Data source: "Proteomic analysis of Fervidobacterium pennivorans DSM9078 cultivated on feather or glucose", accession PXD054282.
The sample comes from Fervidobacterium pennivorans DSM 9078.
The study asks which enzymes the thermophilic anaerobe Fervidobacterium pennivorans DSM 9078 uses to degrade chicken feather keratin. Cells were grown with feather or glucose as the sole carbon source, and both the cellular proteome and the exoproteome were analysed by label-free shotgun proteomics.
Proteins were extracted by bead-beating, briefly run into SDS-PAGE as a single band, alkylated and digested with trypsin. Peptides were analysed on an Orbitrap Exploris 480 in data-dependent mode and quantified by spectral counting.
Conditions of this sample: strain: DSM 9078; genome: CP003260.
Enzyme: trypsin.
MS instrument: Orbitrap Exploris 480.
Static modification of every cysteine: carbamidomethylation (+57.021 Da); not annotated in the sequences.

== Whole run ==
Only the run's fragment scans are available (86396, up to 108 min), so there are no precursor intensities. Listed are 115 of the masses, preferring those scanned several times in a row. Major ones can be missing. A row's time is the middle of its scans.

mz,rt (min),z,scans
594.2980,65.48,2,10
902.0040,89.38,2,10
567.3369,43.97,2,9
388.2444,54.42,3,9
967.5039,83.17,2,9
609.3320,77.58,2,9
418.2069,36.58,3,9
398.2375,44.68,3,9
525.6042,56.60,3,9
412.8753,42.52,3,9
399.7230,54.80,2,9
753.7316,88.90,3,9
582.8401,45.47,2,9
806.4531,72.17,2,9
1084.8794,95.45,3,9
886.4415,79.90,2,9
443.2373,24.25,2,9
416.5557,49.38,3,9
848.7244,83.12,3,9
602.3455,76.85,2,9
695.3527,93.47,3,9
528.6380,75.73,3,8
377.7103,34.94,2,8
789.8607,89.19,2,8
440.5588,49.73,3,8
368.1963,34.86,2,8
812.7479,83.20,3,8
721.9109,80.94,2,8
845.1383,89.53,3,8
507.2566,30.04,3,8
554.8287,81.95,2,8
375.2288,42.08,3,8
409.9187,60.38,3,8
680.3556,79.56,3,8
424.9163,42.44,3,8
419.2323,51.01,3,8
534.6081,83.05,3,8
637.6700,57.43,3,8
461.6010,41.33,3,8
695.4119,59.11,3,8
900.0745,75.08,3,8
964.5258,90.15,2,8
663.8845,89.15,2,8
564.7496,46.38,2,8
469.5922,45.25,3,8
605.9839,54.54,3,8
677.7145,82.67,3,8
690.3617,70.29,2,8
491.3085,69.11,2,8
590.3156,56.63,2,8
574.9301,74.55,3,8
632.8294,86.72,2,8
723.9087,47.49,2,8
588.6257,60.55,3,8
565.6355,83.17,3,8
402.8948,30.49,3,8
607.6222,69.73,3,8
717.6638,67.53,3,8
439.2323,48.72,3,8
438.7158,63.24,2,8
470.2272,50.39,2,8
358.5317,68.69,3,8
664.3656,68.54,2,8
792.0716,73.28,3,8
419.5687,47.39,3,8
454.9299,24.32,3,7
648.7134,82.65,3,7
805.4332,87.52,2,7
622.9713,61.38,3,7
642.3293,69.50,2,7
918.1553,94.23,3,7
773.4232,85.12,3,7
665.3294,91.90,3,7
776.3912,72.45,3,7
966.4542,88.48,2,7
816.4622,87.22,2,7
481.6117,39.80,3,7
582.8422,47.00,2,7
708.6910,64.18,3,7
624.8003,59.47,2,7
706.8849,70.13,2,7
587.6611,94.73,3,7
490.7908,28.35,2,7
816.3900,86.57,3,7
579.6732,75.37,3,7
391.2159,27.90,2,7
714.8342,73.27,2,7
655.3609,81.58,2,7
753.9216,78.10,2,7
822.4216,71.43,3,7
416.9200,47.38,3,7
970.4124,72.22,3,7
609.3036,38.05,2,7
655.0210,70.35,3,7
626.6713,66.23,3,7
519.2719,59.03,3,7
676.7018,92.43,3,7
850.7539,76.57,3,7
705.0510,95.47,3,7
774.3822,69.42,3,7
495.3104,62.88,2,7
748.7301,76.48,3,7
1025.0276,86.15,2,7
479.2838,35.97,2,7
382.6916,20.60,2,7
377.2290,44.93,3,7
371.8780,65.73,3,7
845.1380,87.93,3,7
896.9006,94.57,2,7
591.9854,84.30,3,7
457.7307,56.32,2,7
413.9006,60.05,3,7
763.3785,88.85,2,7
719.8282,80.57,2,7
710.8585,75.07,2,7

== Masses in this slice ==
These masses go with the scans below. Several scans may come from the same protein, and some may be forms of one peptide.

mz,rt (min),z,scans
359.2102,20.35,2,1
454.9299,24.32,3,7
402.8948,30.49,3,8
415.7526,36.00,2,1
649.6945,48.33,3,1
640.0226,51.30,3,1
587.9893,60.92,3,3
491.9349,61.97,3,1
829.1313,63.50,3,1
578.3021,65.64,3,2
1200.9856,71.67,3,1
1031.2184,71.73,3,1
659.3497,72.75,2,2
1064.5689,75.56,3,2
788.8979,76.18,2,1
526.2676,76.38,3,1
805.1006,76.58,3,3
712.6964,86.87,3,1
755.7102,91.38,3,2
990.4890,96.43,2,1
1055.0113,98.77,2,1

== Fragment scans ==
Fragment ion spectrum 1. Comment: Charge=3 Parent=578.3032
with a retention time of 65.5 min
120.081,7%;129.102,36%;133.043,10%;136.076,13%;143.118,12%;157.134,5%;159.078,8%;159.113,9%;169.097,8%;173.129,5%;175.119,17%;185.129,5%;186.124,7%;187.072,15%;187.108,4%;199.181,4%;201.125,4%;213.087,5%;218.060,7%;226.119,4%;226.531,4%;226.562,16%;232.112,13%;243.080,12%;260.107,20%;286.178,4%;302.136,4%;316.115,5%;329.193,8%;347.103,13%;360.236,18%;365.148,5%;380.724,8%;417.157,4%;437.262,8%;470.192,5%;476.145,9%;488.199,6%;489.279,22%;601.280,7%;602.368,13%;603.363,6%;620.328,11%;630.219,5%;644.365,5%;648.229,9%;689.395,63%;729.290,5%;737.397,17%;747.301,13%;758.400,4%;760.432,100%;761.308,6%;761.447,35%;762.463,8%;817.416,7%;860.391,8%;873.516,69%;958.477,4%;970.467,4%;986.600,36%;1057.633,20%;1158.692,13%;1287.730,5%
Identified fragments:
ion	m/z
y(1)	175.119
y(3)	360.236
y(4)	489.279
y(5)	602.368
y(6)	689.395
y(7)	760.432
y(7)++	380.724
y(8)	873.516
y(8)++	437.262
y(9)	986.600
y(10)	1057.633
y(11)	1158.692
y(12)	1287.730
y(12)++	644.365
y(14)++	737.397
y(15)++	817.416
b(2)	260.107
b(7)	747.301
b(8)	860.391
b(7)-H2O	729.290
a(2)	232.112
int. AL-CO	157.134
int. AS	159.078
int. SI-CO	173.129
int. AL	185.129
int. GK	186.124
int. GE	187.072
int. SI	201.125
int. CG	218.060
int. TAL	286.178
int. ETA	302.136
int. GEE	316.115
int. CGE	347.103
int. CGEE	476.145
immonium C(cam)	133.043
Possible identities:
- VCGEETALLASIEGKR 0.99

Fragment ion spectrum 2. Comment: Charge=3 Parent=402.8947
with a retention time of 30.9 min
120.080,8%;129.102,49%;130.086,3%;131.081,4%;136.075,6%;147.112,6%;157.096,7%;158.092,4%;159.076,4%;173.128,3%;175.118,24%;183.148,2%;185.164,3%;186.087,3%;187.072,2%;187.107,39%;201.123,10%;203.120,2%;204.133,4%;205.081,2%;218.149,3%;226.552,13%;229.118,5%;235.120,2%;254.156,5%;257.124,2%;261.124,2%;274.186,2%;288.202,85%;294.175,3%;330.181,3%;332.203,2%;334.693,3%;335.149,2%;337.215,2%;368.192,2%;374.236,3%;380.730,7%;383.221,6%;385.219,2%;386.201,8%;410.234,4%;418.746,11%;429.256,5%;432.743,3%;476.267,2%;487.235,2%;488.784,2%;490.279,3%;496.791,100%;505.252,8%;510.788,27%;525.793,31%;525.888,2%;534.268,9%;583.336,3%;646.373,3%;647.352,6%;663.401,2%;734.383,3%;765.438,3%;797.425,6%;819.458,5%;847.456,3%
Identified fragments:
ion	m/z
y(2)	187.107
y(7)	797.425
y(9)++	525.793
b(2)	157.096
b(5)++	254.156
b(6)	663.401
b(6)++	332.203
b(7)++	380.730
b(8)++	429.256
b(9)++	510.788
b(5)-NH3	490.279
b(6)-NH3	646.373
a(2)	129.102
immonium Y	136.075
Possible identities:
- GVPRPRPPYPA 0.98

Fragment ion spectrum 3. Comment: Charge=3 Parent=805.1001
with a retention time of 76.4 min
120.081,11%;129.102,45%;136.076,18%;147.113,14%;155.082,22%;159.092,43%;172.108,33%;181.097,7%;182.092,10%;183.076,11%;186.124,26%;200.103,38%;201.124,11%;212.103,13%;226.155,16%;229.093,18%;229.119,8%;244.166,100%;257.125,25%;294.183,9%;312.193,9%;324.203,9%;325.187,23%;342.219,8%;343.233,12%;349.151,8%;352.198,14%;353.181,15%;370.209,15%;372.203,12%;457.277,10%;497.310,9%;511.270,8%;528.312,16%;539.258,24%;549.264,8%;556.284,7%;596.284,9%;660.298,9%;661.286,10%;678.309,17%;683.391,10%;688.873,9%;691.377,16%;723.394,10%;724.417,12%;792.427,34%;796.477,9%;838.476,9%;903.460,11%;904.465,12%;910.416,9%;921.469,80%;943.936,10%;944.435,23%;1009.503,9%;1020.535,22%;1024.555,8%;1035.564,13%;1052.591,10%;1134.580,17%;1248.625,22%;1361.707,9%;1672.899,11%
Identified fragments:
ion	m/z
y(1)	147.113
y(2)	244.166
y(3)	343.233
y(4)	457.277
y(5)	528.312
y(6)	691.377
y(7)	792.427
y(8)	921.469
y(9)	1020.535
y(10)	1134.580
y(11)	1248.625
y(12)	1361.707
y(15)	1672.899
b(2)	200.103
b(3)	257.125
b(4)	370.209
b(5)	556.284
b(10)	1052.591
y(1)-H2O	129.102
y(2)-H2O	226.155
y(8)-H2O	903.460
b(2)-H2O	182.092
b(2)-NH3	183.076
b(4)-H2O	352.198
b(4)-NH3	353.181
b(5)-NH3	539.258
b(6)-NH3	596.284
b(7)-H2O	723.394
b(10)-NH3	1035.564
b(13)-NH3++	688.873
a(2)	172.108
int. GK	186.124
int. VE-CO	201.124
int. NN	229.093
int. VE	229.119
int. PTL-H2O	294.183
int. PTL	312.193
int. YAN	349.151
int. WGK	372.203
immonium Y	136.076
immonium W	159.092
y(8)-H2O isotope	904.465
Possible identities:
- QAGLWGKPTLINNVETYANVPK 0.99

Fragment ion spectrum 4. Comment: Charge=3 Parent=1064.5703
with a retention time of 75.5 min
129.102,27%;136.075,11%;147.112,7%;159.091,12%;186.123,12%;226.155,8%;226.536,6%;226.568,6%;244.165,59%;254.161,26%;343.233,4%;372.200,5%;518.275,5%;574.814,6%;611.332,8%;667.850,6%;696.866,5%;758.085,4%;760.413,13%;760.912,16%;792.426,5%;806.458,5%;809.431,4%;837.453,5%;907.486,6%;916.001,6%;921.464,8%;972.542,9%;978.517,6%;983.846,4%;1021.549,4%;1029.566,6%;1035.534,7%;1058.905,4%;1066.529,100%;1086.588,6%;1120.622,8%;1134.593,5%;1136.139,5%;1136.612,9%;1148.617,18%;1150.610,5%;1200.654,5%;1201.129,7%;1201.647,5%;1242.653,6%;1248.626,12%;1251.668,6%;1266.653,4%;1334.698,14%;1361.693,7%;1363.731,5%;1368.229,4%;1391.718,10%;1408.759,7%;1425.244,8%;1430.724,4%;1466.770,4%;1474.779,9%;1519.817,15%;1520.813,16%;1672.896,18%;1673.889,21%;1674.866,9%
Relative to scan 3, the neutral mass is about 778.41 Da heavier. Shared peaks include that scan's y(2), y(3), y(7), y(8), y(10), y(11), y(12) and y(15). Shifted by that mass: that scan's b(2) to 978.517 (b(9) here), b(3) to 1035.534 (b(10) here), b(4) to 1148.617 (b(11) here), b(5) to 1334.698 (b(12) here).
Identified fragments:
ion	m/z
y(1)	147.112
y(2)	244.165
y(3)	343.233
y(7)	792.426
y(8)	921.464
y(10)	1134.593
y(11)	1248.626
y(12)	1361.693
y(13)	1474.779
y(15)	1672.896
y(23)++	1242.653
b(2)	254.161
b(5)	611.332
b(8)	907.486
b(9)	978.517
b(10)	1035.534
b(10)++	518.275
b(11)	1148.617
b(11)++	574.814
b(12)	1334.698
b(12)++	667.850
b(13)	1391.718
b(14)	1519.817
b(14)++	760.413
b(17)++	916.001
b(18)++	972.542
b(19)++	1029.566
b(20)++	1086.588
b(21)++	1136.139
b(22)++	1200.654
b(25)++	1368.229
b(26)++	1425.244
y(1)-H2O	129.102
y(2)-H2O	226.155
y(25)-H2O++	1363.731
a(11)	1120.622
precursor-NH3+++	1058.905
int. GK	186.123
int. WGK	372.200
immonium Y	136.075
immonium W	159.091
b(14)++ isotope	760.912
b(14) isotope	1520.813
y(15) isotope	1673.889
Possible identities:
- PRPPYPAQAGLWGKPTLINNVETYANVPK 0.99

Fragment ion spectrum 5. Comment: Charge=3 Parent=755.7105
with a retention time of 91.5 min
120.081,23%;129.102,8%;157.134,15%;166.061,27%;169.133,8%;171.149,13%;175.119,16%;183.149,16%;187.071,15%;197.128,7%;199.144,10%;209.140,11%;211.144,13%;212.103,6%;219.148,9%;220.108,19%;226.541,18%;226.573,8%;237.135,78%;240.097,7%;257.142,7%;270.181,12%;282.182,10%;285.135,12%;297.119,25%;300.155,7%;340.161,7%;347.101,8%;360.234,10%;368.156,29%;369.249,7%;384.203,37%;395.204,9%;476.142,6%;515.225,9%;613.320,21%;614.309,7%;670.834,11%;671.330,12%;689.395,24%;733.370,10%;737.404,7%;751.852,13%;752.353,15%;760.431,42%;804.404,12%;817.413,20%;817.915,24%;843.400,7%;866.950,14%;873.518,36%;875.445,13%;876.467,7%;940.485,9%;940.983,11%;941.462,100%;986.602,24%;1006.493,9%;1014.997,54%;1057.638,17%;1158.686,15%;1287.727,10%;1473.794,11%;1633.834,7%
Compared with scan 1, the neutral mass is about 532.22 Da heavier. Shared peaks include that scan's y(7), y(8), y(9), y(10), y(11), y(12), y(14)++ and y(15)++.
Identified fragments:
ion	m/z
y(1)	175.119
y(3)	360.234
y(6)	689.395
y(7)	760.431
y(8)	873.518
y(9)	986.602
y(10)	1057.638
y(11)	1158.686
y(12)	1287.727
y(14)	1473.794
y(14)++	737.404
y(15)	1633.834
y(15)++	817.413
y(16)++	866.950
y(17)++	940.485
b(2)	187.071
b(3)-H2O	240.097
b(4)-H2O	297.119
b(5)-H2O	368.156
b(6)-H2O	515.225
int. IEG	300.155
int. CGE	347.101
int. ALLA	369.249
int. CGEE	476.142
immonium F	120.081
y(15)++ isotope	817.915
y(17)++ isotope	940.983
Possible identities:
- EGAGAFVCGEETALLASIEGKR 0.99

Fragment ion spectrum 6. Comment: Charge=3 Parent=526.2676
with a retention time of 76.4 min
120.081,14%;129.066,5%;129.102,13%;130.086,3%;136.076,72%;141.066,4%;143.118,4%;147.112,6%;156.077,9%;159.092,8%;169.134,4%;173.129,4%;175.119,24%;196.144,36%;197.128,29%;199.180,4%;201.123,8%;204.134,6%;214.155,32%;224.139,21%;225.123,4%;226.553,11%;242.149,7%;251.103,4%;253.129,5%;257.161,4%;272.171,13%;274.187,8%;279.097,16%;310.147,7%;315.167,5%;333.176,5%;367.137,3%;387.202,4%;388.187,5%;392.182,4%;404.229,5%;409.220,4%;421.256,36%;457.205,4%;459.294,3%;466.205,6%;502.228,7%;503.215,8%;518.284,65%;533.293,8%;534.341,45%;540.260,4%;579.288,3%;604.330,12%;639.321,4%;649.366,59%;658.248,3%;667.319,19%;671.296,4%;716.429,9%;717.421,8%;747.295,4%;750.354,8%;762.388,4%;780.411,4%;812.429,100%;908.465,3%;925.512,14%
Relative to scan 1, this peptide measures about 156.11 Da lighter. Recurring here: that scan's b(7). Shifted by that mass: scan 1's y(3) to 204.134 (y(2) here), y(4) to 333.176 (y(3) here), y(6) to 533.293 (y(5) here), y(7) to 604.330 (y(6) here).
Identified fragments:
ion	m/z
y(1)	147.112
y(2)	204.134
y(3)	333.176
y(5)	533.293
y(6)	604.330
b(7)	747.295
y(1)-H2O	129.102
y(1)-NH3	130.086
y(3)-H2O	315.167
b(6)-H2O	658.248
Possible identities:
- VCGEETALLASIEGK 0.90

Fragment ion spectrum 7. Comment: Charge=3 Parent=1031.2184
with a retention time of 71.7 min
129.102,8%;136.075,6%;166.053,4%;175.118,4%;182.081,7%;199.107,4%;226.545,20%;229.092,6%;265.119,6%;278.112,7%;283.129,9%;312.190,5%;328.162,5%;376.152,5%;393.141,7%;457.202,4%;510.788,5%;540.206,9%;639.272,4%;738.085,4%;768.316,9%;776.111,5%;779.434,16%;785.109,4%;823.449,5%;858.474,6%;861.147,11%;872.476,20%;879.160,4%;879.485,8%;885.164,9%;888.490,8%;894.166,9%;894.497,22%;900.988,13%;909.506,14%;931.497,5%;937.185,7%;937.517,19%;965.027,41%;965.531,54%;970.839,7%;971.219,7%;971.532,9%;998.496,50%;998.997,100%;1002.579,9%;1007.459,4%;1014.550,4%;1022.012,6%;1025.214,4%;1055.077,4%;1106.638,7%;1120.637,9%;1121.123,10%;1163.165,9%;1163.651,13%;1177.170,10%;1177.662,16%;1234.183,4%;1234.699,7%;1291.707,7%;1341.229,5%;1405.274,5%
Identified fragments:
ion	m/z
y(1)	182.081
y(2)	283.129
y(11)	1291.707
b(9)++	510.788
b(15)++	779.434
b(16)++	872.476
b(17)++	900.988
b(18)++	965.027
b(21)++	1120.637
b(22)++	1177.170
b(23)++	1234.183
b(26)++	1405.274
y(2)-H2O	265.119
b(9)-H2O	1002.579
b(20)-H2O++	1055.077
a(2)	129.102
precursor-H2O+++	1025.214
int. PTL	312.190
int. NNV	328.162
int. NNVE	457.202
immonium Y	136.075
b(18)++ isotope	965.531
b(22)++ isotope	1177.662
Possible identities:
- GVPRPRPPYPAQAGLWGKPTLINNVETY 0.90

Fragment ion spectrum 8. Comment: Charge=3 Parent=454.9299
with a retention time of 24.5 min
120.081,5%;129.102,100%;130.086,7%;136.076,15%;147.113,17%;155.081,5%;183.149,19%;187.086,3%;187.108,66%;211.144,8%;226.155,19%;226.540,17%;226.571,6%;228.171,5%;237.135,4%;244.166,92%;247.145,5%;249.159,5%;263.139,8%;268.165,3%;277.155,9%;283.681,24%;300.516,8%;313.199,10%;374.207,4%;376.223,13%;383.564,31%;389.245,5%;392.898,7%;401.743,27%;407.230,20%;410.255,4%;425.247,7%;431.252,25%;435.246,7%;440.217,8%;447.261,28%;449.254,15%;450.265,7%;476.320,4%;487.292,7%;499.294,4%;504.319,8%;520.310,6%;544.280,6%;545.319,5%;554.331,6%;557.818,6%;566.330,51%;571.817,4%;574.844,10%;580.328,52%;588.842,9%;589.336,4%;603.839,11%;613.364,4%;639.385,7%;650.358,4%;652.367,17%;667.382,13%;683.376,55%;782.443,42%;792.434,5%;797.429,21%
Compared with scan 2, this peptide measures about 156.11 Da heavier. The peaks in common include scan 2's y(2) and y(7). Shifted by that mass, divided by the ion's charge: that scan's b(2) to 313.199 (b(3) here), b(9)++ to 588.842 (b(10)++ here), y(9)++ to 603.839 (y(11)++ here).
Identified fragments:
ion	m/z
y(2)	187.108
y(5)	544.280
y(7)	797.429
y(11)++	603.839
b(3)	313.199
b(4)	410.255
b(5)++	283.681
b(10)++	588.842
b(7)-NH3++	401.743
b(8)-NH3++	450.265
b(10)-NH3++	580.328
precursor-NH3+++	449.254
immonium Y	136.076
Possible identities:
- RGVPRPRPPYPA 0.98

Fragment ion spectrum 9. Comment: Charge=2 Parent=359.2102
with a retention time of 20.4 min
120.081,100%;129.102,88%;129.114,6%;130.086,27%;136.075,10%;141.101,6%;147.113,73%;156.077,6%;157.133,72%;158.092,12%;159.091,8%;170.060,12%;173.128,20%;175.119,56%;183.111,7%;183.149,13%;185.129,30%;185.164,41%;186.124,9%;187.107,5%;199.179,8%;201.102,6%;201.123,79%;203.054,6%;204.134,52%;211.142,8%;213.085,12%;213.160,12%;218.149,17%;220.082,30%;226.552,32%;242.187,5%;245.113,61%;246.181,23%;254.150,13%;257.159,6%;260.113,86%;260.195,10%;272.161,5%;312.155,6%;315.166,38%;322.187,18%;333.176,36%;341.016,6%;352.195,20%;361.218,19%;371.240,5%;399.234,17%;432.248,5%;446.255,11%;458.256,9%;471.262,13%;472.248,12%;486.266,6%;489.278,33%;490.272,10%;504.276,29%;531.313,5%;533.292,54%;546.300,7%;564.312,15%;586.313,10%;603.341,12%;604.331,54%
Identified fragments:
ion	m/z
y(1)	147.113
y(2)	204.134
y(3)	333.176
y(4)	446.255
y(5)	533.292
y(6)	604.331
b(2)	185.129
b(3)	272.161
y(1)-H2O	129.102
y(1)-NH3	130.086
y(2)-H2O	186.124
y(2)-NH3	187.107
y(3)-H2O	315.166
y(6)-H2O	586.313
b(3)-H2O	254.150
a(2)	157.133
Possible identities:
- IASLEGK 0.50
- LASIEGK 0.50

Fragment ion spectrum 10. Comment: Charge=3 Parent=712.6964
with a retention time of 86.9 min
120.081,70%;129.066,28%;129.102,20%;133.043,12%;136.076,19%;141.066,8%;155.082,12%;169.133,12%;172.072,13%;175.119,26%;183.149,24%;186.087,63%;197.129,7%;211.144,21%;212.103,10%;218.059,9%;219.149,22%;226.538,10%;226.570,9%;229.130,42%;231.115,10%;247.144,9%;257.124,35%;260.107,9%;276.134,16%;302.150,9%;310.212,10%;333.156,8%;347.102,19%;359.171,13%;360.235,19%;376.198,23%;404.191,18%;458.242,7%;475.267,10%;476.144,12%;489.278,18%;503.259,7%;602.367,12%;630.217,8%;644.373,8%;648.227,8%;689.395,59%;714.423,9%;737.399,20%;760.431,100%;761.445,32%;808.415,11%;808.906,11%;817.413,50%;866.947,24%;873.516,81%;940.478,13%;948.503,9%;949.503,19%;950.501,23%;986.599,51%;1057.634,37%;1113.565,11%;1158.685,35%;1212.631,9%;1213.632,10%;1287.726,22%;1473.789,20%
Compared with scan 5, the neutral mass is about 129.04 Da lighter. Shared peaks include that scan's y(10), y(11), y(12), y(14), y(14)++, y(15)++, y(16)++ and y(17)++.
Identified fragments:
ion	m/z
y(1)	175.119
y(3)	360.235
y(4)	489.278
y(5)	602.367
y(6)	689.395
y(7)	760.431
y(8)	873.516
y(9)	986.599
y(10)	1057.634
y(11)	1158.685
y(12)	1287.726
y(12)++	644.373
y(14)	1473.789
y(14)++	737.399
y(15)++	817.413
y(16)++	866.947
y(17)++	940.478
b(2)	129.066
b(3)	186.087
b(4)	257.124
b(5)	404.191
b(6)	503.259
y(15)-H2O++	808.415
y(15)-NH3++	808.906
a(4)	229.130
a(5)	376.198
a(6)	475.267
int. CG	218.059
int. FV-CO	219.149
int. FV	247.144
int. VC	260.107
int. GAF	276.134
int. CGE	347.102
int. CGEE	476.144
immonium F	120.081
immonium C(cam)	133.043
Possible identities:
- GAGAFVCGEETALLASIEGKR 0.99

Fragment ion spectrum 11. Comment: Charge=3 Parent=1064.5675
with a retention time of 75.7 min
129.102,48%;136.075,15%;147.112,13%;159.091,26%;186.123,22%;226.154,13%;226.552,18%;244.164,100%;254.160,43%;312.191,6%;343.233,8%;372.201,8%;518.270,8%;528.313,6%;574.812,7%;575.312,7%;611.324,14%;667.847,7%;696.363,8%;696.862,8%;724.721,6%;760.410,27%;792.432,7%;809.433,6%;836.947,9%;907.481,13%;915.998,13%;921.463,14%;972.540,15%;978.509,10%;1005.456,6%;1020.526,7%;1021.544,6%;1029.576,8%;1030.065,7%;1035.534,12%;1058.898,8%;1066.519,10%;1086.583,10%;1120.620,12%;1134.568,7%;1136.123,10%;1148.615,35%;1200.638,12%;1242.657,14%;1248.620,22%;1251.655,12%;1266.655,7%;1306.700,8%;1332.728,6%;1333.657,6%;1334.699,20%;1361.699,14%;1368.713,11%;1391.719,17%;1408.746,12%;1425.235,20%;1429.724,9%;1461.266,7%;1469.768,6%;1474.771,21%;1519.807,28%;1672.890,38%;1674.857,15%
The same precursor as scan 4 and at about the same time. The peaks in common include scan 4's y(7), y(8), y(10), y(11), y(12), y(13), y(15) and y(23)++.
Identified fragments:
ion	m/z
y(1)	147.112
y(2)	244.164
y(3)	343.233
y(5)	528.313
y(7)	792.432
y(8)	921.463
y(9)	1020.526
y(10)	1134.568
y(11)	1248.620
y(12)	1361.699
y(13)	1474.771
y(15)	1672.890
y(15)++	836.947
y(23)++	1242.657
y(27)++	1469.768
b(2)	254.160
b(5)	611.324
b(8)	907.481
b(9)	978.509
b(10)	1035.534
b(10)++	518.270
b(11)	1148.615
b(11)++	574.812
b(12)	1334.699
b(12)++	667.847
b(13)	1391.719
b(13)++	696.363
b(14)	1519.807
b(14)++	760.410
b(17)++	915.998
b(18)++	972.540
b(19)++	1029.576
b(20)++	1086.583
b(21)++	1136.123
b(22)++	1200.638
b(26)++	1425.235
y(1)-H2O	129.102
y(2)-H2O	226.154
y(27)-NH3++	1461.266
a(11)	1120.620
a(12)	1306.700
precursor-NH3+++	1058.898
int. GK	186.123
int. PTL	312.191
int. WGK	372.201
immonium Y	136.075
immonium W	159.091
b(11)++ isotope	575.312
b(13)++ isotope	696.862
Possible identities:
- PRPPYPAQAGLWGKPTLINNVETYANVPK 0.99

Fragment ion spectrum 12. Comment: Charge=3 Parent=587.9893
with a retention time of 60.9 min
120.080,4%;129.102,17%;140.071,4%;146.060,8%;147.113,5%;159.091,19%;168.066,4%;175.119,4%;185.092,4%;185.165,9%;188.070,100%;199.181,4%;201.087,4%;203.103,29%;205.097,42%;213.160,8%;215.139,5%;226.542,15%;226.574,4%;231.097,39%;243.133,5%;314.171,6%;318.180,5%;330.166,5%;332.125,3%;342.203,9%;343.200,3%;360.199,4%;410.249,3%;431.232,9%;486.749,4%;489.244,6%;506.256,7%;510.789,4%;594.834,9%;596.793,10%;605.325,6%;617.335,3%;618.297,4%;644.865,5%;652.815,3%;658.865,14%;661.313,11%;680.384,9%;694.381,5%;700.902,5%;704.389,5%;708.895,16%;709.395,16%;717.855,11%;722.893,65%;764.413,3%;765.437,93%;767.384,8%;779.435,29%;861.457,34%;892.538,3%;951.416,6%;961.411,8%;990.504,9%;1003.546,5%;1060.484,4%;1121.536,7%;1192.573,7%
Identified fragments:
ion	m/z
y(1)	205.097
y(2)	318.180
b(4)	410.249
b(9)++	510.789
b(11)++	594.834
b(12)++	658.865
b(13)++	694.381
b(14)++	722.893
b(15)++	779.435
b(9)-NH3	1003.546
a(2)	129.102
immonium W	159.091
Possible identities:
- GVPRPRPPYPAQAGLW 0.90

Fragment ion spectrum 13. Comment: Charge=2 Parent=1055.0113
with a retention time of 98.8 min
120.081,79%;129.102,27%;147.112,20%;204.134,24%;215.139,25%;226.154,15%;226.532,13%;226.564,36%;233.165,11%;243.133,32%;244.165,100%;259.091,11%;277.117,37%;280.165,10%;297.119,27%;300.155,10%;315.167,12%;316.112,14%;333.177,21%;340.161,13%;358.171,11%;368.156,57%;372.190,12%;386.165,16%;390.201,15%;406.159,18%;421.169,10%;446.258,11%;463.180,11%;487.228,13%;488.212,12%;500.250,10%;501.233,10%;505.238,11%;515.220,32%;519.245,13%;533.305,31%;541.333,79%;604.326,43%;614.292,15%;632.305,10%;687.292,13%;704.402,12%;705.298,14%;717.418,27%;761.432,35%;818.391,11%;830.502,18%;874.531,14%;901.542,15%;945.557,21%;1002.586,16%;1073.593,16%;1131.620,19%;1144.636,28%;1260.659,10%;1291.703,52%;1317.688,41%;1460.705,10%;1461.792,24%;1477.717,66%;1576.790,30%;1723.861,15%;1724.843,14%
Relative to scan 5, this peptide measures about 156.10 Da lighter. Moved by the same mass: scan 5's y(3) to 204.134 (y(2) here), y(7) to 604.326 (y(6) here), y(8) to 717.418 (y(7) here), y(9) to 830.502 (y(8) here), y(10) to 901.542 (y(9) here).
Identified fragments:
ion	m/z
y(1)	147.112
y(2)	204.134
y(3)	333.177
y(4)	446.258
y(6)	604.326
y(7)	717.418
y(8)	830.502
y(9)	901.542
y(10)	1002.586
y(11)	1131.620
y(12)	1260.659
y(13)	1317.688
y(14)	1477.717
y(15)	1576.790
y(16)	1723.861
b(5)	386.165
b(7)	632.305
y(1)-H2O	129.102
y(3)-H2O	315.167
y(14)-NH3	1460.705
b(4)-H2O	297.119
b(5)-H2O	368.156
b(6)-H2O	515.220
b(7)-H2O	614.292
a(5)	358.171
int. EE	259.091
int. IEG	300.155
int. GEE	316.112
immonium F	120.081
Possible identities:
- EGAGAFVCGEETALLASIEGK 0.99
Probable second peptide in the scan: ELFEEGIFAQAIGYPTVPK (2+), giving b(2) 243.133, y(2) 244.165, b(3) 390.201, b(4) 519.245, y(5) 541.333, b(7) 818.391, y(10) 1073.593, y(11) 1144.636, y(12) 1291.703

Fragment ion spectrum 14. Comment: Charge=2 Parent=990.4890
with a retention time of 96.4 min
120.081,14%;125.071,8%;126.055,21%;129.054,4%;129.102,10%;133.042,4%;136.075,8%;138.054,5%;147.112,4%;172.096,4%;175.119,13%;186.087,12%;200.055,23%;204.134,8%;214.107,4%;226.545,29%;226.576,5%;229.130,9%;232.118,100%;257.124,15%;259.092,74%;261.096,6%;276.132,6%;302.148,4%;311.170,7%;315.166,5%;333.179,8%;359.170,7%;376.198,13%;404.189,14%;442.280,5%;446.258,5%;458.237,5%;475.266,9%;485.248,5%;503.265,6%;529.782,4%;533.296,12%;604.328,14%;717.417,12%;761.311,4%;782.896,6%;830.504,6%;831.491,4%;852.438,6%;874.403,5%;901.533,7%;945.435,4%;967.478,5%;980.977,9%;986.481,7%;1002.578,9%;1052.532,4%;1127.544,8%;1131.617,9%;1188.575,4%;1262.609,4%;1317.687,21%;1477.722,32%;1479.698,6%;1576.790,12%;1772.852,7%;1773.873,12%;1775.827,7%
Against scan 13, the neutral mass is about 129.04 Da lighter. Recurring here: scan 13's y(7), y(8), y(9), y(10), y(11), y(13), y(14) and y(15). Moved by the same mass: scan 13's b(5) to 257.124 (b(4) here), b(7) to 503.265 (b(6) here).
Identified fragments:
ion	m/z
y(1)	147.112
y(2)	204.134
y(3)	333.179
y(4)	446.258
y(5)	533.296
y(6)	604.328
y(7)	717.417
y(8)	830.504
y(9)	901.533
y(10)	1002.578
y(11)	1131.617
y(13)	1317.687
y(14)	1477.722
y(15)	1576.790
b(3)	186.087
b(4)	257.124
b(5)	404.189
b(6)	503.265
y(1)-H2O	129.102
y(3)-H2O	315.166
b(6)-H2O	485.248
a(4)	229.130
a(5)	376.198
a(6)	475.266
int. GAF	276.132
immonium F	120.081
immonium C(cam)	133.042
Possible identities:
- GAGAFVCGEETALLASIEGK 0.99

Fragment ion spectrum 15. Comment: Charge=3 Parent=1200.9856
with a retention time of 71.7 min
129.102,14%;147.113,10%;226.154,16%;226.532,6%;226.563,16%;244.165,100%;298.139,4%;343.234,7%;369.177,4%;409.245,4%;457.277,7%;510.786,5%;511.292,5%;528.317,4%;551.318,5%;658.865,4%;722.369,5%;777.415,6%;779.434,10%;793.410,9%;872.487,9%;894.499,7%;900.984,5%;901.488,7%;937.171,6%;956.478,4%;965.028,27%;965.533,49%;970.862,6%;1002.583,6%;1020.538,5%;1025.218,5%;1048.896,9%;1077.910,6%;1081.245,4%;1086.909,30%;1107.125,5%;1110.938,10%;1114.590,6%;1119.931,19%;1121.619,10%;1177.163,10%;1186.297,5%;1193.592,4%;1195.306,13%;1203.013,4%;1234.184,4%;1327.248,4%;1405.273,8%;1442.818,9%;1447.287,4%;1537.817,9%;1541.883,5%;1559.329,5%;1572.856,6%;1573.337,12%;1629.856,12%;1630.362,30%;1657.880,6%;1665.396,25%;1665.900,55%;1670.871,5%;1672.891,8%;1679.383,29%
Compared with scan 4, the neutral mass is about 409.25 Da heavier. The peaks in common include scan 4's y(1), y(2), y(3) and y(15). Shifted by that mass, divided by the ion's charge: scan 4's b(11)++ to 779.434 (b(15)++ here), b(12)++ to 872.487 (b(16)++ here), b(14)++ to 965.028 (b(18)++ here), b(18)++ to 1177.163 (b(22)++ here), b(19)++ to 1234.184 (b(23)++ here).
Identified fragments:
ion	m/z
y(1)	147.113
y(2)	244.165
y(3)	343.234
y(4)	457.277
y(5)	528.317
y(9)	1020.538
y(15)	1672.891
b(9)++	510.786
b(12)++	658.865
b(15)++	779.434
b(16)++	872.487
b(17)++	900.984
b(18)++	965.028
b(22)++	1177.163
b(23)++	1234.184
b(26)++	1405.273
b(29)++	1572.856
b(30)++	1629.856
b(31)++	1679.383
y(5)-NH3	511.292
y(30)-H2O++	1665.396
y(30)-NH3++	1665.900
b(27)-NH3++	1447.287
b(31)-NH3++	1670.871
a(2)	129.102
a(3)	226.154
precursor-NH3+++	1195.306
b(17)++ isotope	901.488
b(18)++ isotope	965.533
b(30)++ isotope	1630.362
Possible identities:
- GVPRPRPPYPAQAGLWGKPTLINNVETYANVPK 0.90

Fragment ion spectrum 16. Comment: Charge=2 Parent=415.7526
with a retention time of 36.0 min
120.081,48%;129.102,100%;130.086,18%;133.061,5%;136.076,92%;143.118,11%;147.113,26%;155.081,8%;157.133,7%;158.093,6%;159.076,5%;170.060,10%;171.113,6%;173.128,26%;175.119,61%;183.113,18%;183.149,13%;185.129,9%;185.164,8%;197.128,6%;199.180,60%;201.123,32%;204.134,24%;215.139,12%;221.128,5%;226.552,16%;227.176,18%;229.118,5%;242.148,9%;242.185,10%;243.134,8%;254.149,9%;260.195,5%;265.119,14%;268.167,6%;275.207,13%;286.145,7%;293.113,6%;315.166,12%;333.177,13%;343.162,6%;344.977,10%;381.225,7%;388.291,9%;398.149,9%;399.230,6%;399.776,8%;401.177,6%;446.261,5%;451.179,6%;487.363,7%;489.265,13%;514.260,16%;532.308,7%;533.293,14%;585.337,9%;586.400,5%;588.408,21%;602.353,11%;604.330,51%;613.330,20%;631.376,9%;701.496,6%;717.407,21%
Compared with scan 6, this peptide measures about 746.29 Da lighter. The peaks in common include scan 6's y(1), y(2), y(3), y(5) and y(6).
Identified fragments:
ion	m/z
y(1)	147.113
y(2)	204.134
y(3)	333.177
y(4)	446.261
y(5)	533.293
y(6)	604.330
b(2)	227.176
y(1)-H2O	129.102
y(1)-NH3	130.086
y(3)-H2O	315.166
a(2)	199.180
Possible identities:
- LLASIEGK 0.99

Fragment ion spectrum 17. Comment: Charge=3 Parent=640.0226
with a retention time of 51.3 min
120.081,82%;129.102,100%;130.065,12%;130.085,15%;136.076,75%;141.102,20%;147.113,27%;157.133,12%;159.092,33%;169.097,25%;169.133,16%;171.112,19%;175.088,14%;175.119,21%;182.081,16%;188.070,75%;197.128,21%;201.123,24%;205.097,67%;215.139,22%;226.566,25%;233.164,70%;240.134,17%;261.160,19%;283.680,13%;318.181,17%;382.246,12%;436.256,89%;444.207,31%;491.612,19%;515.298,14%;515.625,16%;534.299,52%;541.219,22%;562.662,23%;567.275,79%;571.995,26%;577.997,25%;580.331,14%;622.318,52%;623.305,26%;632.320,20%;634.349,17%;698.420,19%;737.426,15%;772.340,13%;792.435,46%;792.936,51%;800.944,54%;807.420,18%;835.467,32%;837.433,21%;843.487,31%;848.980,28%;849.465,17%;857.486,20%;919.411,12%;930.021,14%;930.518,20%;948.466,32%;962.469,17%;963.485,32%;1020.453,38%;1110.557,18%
Identified fragments:
ion	m/z
y(1)	205.097
y(2)	318.181
b(5)++	283.680
b(15)++	800.944
b(16)++	857.486
b(10)-NH3++	580.331
b(15)-NH3++	792.435
b(16)-NH3++	848.980
precursor-NH3+++	634.349
immonium Y	136.076
immonium W	159.092
b(15)-NH3++ isotope	792.936
Possible identities:
- RGVPRPRPPYPAQAGLW 0.50

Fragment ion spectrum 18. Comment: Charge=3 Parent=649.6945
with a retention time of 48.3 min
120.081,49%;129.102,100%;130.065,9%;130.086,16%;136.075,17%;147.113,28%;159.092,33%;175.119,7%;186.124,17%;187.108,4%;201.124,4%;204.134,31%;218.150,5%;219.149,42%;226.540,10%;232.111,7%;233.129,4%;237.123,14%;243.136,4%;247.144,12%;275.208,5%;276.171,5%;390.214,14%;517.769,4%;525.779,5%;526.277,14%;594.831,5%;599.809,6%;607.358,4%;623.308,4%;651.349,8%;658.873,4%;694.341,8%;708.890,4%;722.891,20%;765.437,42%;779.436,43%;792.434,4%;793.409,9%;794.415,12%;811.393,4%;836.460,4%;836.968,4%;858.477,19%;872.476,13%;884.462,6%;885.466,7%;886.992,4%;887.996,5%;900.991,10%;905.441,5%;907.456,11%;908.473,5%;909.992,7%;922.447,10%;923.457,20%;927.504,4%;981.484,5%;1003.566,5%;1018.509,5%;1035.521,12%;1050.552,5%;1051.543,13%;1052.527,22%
Relative to scan 12, the neutral mass is about 185.12 Da heavier. Shared peaks include scan 12's b(11)++, b(14)++ and b(15)++. Shifted by that mass: that scan's y(1) to 390.214 (y(3) here).
Identified fragments:
ion	m/z
y(1)	147.113
y(2)	204.134
y(3)	390.214
y(9)	927.504
b(11)++	594.831
b(14)++	722.891
b(15)++	779.436
b(16)++	872.476
b(17)++	900.991
y(1)-NH3	130.086
y(2)-H2O	186.124
y(2)-NH3	187.108
a(2)	129.102
immonium Y	136.075
immonium W	159.092
Possible identities:
- GVPRPRPPYPAQAGLWGK 0.90

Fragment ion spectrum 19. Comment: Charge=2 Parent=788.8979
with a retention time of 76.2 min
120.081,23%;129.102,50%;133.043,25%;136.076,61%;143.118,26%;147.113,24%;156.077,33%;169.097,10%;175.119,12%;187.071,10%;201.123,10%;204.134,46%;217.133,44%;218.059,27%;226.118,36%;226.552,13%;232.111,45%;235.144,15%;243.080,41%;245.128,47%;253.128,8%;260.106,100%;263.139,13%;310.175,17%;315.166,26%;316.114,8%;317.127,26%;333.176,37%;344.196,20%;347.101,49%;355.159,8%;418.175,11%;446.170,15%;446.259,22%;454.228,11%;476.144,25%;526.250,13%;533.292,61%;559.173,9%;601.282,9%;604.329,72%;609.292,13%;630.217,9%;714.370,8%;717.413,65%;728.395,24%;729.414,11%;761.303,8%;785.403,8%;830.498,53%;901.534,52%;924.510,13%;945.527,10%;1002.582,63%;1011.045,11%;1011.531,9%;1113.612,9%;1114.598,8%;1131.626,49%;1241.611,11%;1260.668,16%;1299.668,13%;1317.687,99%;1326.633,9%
The same neutral mass as scan 6, in a different charge state and at about the same time. Shared peaks include scan 6's y(1), y(2), y(3), y(5) and y(6).
Identified fragments:
ion	m/z
y(1)	147.113
y(2)	204.134
y(3)	333.176
y(4)	446.259
y(5)	533.292
y(6)	604.329
y(7)	717.413
y(8)	830.498
y(9)	901.534
y(10)	1002.582
y(11)	1131.626
y(12)	1260.668
y(13)	1317.687
b(2)	260.106
b(3)	317.127
b(4)	446.170
y(1)-H2O	129.102
y(3)-H2O	315.166
y(11)-H2O	1113.612
y(11)-NH3	1114.598
y(13)-H2O	1299.668
a(2)	232.111
a(4)	418.175
int. GE	187.071
int. SI	201.123
int. CG	218.059
int. GEE	316.114
int. CGE	347.101
int. CGEE	476.144
immonium C(cam)	133.043
Possible identities:
- VCGEETALLASIEGK 0.99

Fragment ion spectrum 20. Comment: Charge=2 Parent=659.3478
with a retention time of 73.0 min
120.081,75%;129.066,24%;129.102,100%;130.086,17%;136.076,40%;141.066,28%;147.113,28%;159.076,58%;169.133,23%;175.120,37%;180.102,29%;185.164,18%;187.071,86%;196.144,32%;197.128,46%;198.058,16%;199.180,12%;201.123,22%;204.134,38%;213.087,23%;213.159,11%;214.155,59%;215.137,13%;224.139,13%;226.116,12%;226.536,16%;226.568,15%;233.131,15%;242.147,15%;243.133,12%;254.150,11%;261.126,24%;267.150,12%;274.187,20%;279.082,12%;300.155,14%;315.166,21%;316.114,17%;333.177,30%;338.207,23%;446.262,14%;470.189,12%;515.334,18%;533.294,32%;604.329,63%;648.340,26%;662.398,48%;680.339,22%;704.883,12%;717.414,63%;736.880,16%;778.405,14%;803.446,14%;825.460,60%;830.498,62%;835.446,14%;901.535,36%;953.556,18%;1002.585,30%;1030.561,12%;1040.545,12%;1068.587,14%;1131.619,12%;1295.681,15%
Against scan 6, the neutral mass is about 259.10 Da lighter. Shared peaks include that scan's y(1), y(2), y(3), y(5) and y(6).
Identified fragments:
ion	m/z
y(1)	147.113
y(2)	204.134
y(3)	333.177
y(4)	446.262
y(5)	533.294
y(6)	604.329
y(7)	717.414
y(8)	830.498
y(9)	901.535
y(10)	1002.585
y(11)	1131.619
b(2)	187.071
b(3)	316.114
y(1)-H2O	129.102
y(1)-NH3	130.086
y(3)-H2O	315.166
b(5)-H2O	470.189
a(2)	159.076
int. IEG	300.155
Possible identities:
- GEETALLASIEGK 0.99

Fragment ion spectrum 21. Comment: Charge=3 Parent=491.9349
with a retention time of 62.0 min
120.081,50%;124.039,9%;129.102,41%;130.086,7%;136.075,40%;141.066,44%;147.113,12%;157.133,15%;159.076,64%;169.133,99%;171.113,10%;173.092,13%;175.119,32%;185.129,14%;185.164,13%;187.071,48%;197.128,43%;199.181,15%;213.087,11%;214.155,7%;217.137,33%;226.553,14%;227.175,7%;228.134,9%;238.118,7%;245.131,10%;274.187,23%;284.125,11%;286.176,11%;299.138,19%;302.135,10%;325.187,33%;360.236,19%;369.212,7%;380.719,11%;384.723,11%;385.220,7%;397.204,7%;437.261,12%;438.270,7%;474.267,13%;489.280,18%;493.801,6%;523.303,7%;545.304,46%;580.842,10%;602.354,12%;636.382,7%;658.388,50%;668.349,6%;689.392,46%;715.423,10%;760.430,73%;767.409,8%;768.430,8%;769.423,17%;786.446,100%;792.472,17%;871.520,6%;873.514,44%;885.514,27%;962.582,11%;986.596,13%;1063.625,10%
Compared with scan 20, the neutral mass is about 156.10 Da heavier. The peaks in common include scan 20's b(2). Shifted by that mass: scan 20's y(2) to 360.236 (y(3) here), y(3) to 489.280 (y(4) here), y(5) to 689.392 (y(6) here), y(6) to 760.430 (y(7) here), y(7) to 873.514 (y(8) here).
Identified fragments:
ion	m/z
y(1)	175.119
y(3)	360.236
y(4)	489.280
y(6)	689.392
y(7)	760.430
y(7)++	380.719
y(8)	873.514
y(8)++	437.261
y(9)	986.596
y(9)++	493.801
b(2)	187.071
a(2)	159.076
int. ETA-H2O	284.125
int. TAL	286.176
int. ETA	302.135
Possible identities:
- GEETALLASIEGKR 0.99

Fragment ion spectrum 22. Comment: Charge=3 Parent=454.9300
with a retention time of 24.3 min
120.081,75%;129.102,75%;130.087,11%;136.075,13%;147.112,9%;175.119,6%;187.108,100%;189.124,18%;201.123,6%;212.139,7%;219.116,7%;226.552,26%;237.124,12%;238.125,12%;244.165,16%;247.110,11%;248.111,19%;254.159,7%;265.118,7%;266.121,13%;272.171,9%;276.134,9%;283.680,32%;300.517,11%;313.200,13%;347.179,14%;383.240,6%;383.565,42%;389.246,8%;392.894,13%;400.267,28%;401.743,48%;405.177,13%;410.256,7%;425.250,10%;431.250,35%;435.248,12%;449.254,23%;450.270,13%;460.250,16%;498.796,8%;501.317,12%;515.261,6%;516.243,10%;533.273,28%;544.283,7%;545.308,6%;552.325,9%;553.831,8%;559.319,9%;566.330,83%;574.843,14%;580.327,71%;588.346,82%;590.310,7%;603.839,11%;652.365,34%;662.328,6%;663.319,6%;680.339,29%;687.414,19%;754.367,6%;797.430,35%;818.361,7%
The same precursor as scan 8 and at about the same time. Recurring here: scan 8's b(3), b(4), b(5)++, y(2), y(5), y(7) and y(11)++.
Identified fragments:
ion	m/z
y(2)	187.108
y(5)	544.283
y(7)	797.430
y(11)++	603.839
b(3)	313.200
b(4)	410.256
b(5)++	283.680
b(7)-NH3++	401.743
b(8)-NH3++	450.270
b(9)-NH3++	498.796
b(10)-NH3++	580.327
precursor-NH3+++	449.254
immonium Y	136.075
Possible identities:
- RGVPRPRPPYPA 0.98

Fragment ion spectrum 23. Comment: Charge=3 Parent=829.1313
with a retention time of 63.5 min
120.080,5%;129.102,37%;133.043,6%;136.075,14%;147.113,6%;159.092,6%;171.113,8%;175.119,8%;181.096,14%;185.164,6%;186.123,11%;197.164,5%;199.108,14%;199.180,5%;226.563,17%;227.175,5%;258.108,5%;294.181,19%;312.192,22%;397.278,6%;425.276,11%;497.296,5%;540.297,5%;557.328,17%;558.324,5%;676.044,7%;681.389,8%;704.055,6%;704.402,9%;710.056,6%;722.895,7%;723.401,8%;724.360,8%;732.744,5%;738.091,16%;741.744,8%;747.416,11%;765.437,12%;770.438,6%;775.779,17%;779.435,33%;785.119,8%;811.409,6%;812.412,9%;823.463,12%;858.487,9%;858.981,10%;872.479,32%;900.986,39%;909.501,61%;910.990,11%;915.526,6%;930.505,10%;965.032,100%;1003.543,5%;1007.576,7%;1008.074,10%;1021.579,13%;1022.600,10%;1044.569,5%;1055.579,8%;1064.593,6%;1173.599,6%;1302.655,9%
Relative to scan 18, the neutral mass is about 538.31 Da heavier. Recurring here: that scan's b(14)++, b(15)++, b(16)++ and b(17)++.
Identified fragments:
ion	m/z
y(5)	557.328
b(14)++	722.895
b(15)++	779.435
b(16)++	872.479
b(17)++	900.986
b(18)++	965.032
y(5)-NH3	540.297
b(9)-NH3	1003.543
b(20)-NH3++	1055.579
a(2)	129.102
precursor-NH3+++	823.463
int. PTL-H2O	294.181
int. PTL	312.192
int. PTLI	425.276
immonium Y	136.075
immonium W	159.092
b(14)++ isotope	723.401
Possible identities:
- GVPRPRPPYPAQAGLWGKPTLIN 0.60

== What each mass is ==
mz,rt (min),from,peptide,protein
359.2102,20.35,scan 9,IASLEGK (I or L uncertain),"NADH:ubiquinone oxidoreductase, NADH-binding (51 kD) subunit (H9UBT2)"
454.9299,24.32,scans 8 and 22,RGVPRPRPPYPA,"NADH:ubiquinone oxidoreductase, NADH-binding (51 kD) subunit (H9UBT2)"
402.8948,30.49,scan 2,GVPRPRPPYPA,"NADH:ubiquinone oxidoreductase, NADH-binding (51 kD) subunit (H9UBT2)"
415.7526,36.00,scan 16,LLASIEGK,"NADH:ubiquinone oxidoreductase, NADH-binding (51 kD) subunit (H9UBT2)"
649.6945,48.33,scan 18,GVPRPRPPYPAQAGLWGK,"NADH:ubiquinone oxidoreductase, NADH-binding (51 kD) subunit (H9UBT2)"
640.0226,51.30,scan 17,RGVPRPRPPYPAQAGLW (only a guess),"NADH:ubiquinone oxidoreductase, NADH-binding (51 kD) subunit (H9UBT2), if the peptide is right"
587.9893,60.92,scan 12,GVPRPRPPYPAQAGLW,"NADH:ubiquinone oxidoreductase, NADH-binding (51 kD) subunit (H9UBT2)"
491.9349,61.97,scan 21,GEETALLASIEGKR,"NADH:ubiquinone oxidoreductase, NADH-binding (51 kD) subunit (H9UBT2)"
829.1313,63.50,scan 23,GVPRPRPPYPAQAGLWGKPTLIN (uncertain),"NADH:ubiquinone oxidoreductase, NADH-binding (51 kD) subunit (H9UBT2), if the peptide is right"
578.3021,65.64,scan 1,VCGEETALLASIEGKR,"NADH:ubiquinone oxidoreductase, NADH-binding (51 kD) subunit (H9UBT2)"
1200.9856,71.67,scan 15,GVPRPRPPYPAQAGLWGKPTLINNVETYANVPK,"NADH:ubiquinone oxidoreductase, NADH-binding (51 kD) subunit (H9UBT2)"
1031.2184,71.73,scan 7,GVPRPRPPYPAQAGLWGKPTLINNVETY,"NADH:ubiquinone oxidoreductase, NADH-binding (51 kD) subunit (H9UBT2)"
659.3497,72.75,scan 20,GEETALLASIEGK,"NADH:ubiquinone oxidoreductase, NADH-binding (51 kD) subunit (H9UBT2)"
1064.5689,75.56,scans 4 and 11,PRPPYPAQAGLWGKPTLINNVETYANVPK,"NADH:ubiquinone oxidoreductase, NADH-binding (51 kD) subunit (H9UBT2)"
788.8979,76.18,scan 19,VCGEETALLASIEGK,"NADH:ubiquinone oxidoreductase, NADH-binding (51 kD) subunit (H9UBT2)"
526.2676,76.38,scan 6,VCGEETALLASIEGK,"NADH:ubiquinone oxidoreductase, NADH-binding (51 kD) subunit (H9UBT2)"
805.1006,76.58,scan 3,QAGLWGKPTLINNVETYANVPK,"NADH:ubiquinone oxidoreductase, NADH-binding (51 kD) subunit (H9UBT2)"
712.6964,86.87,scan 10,GAGAFVCGEETALLASIEGKR,"NADH:ubiquinone oxidoreductase, NADH-binding (51 kD) subunit (H9UBT2)"
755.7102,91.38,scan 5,EGAGAFVCGEETALLASIEGKR,"NADH:ubiquinone oxidoreductase, NADH-binding (51 kD) subunit (H9UBT2)"
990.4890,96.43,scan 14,GAGAFVCGEETALLASIEGK,"NADH:ubiquinone oxidoreductase, NADH-binding (51 kD) subunit (H9UBT2)"
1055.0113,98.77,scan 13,EGAGAFVCGEETALLASIEGK,"NADH:ubiquinone oxidoreductase, NADH-binding (51 kD) subunit (H9UBT2)"

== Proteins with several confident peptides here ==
- Scans 1, 2, 3, 4, 5, 6, 7, 8, 9, 10, 11, 12, 13, 14, 15, 16, 18, 19, 20, 21 and 22: 18 peptides of NADH:ubiquinone oxidoreductase, NADH-binding (51 kD) subunit (Ferpe_0861, H9UBT2). These scans cover residues 314-368 of its 634 residues. Scans 17 and 23 may belong here too.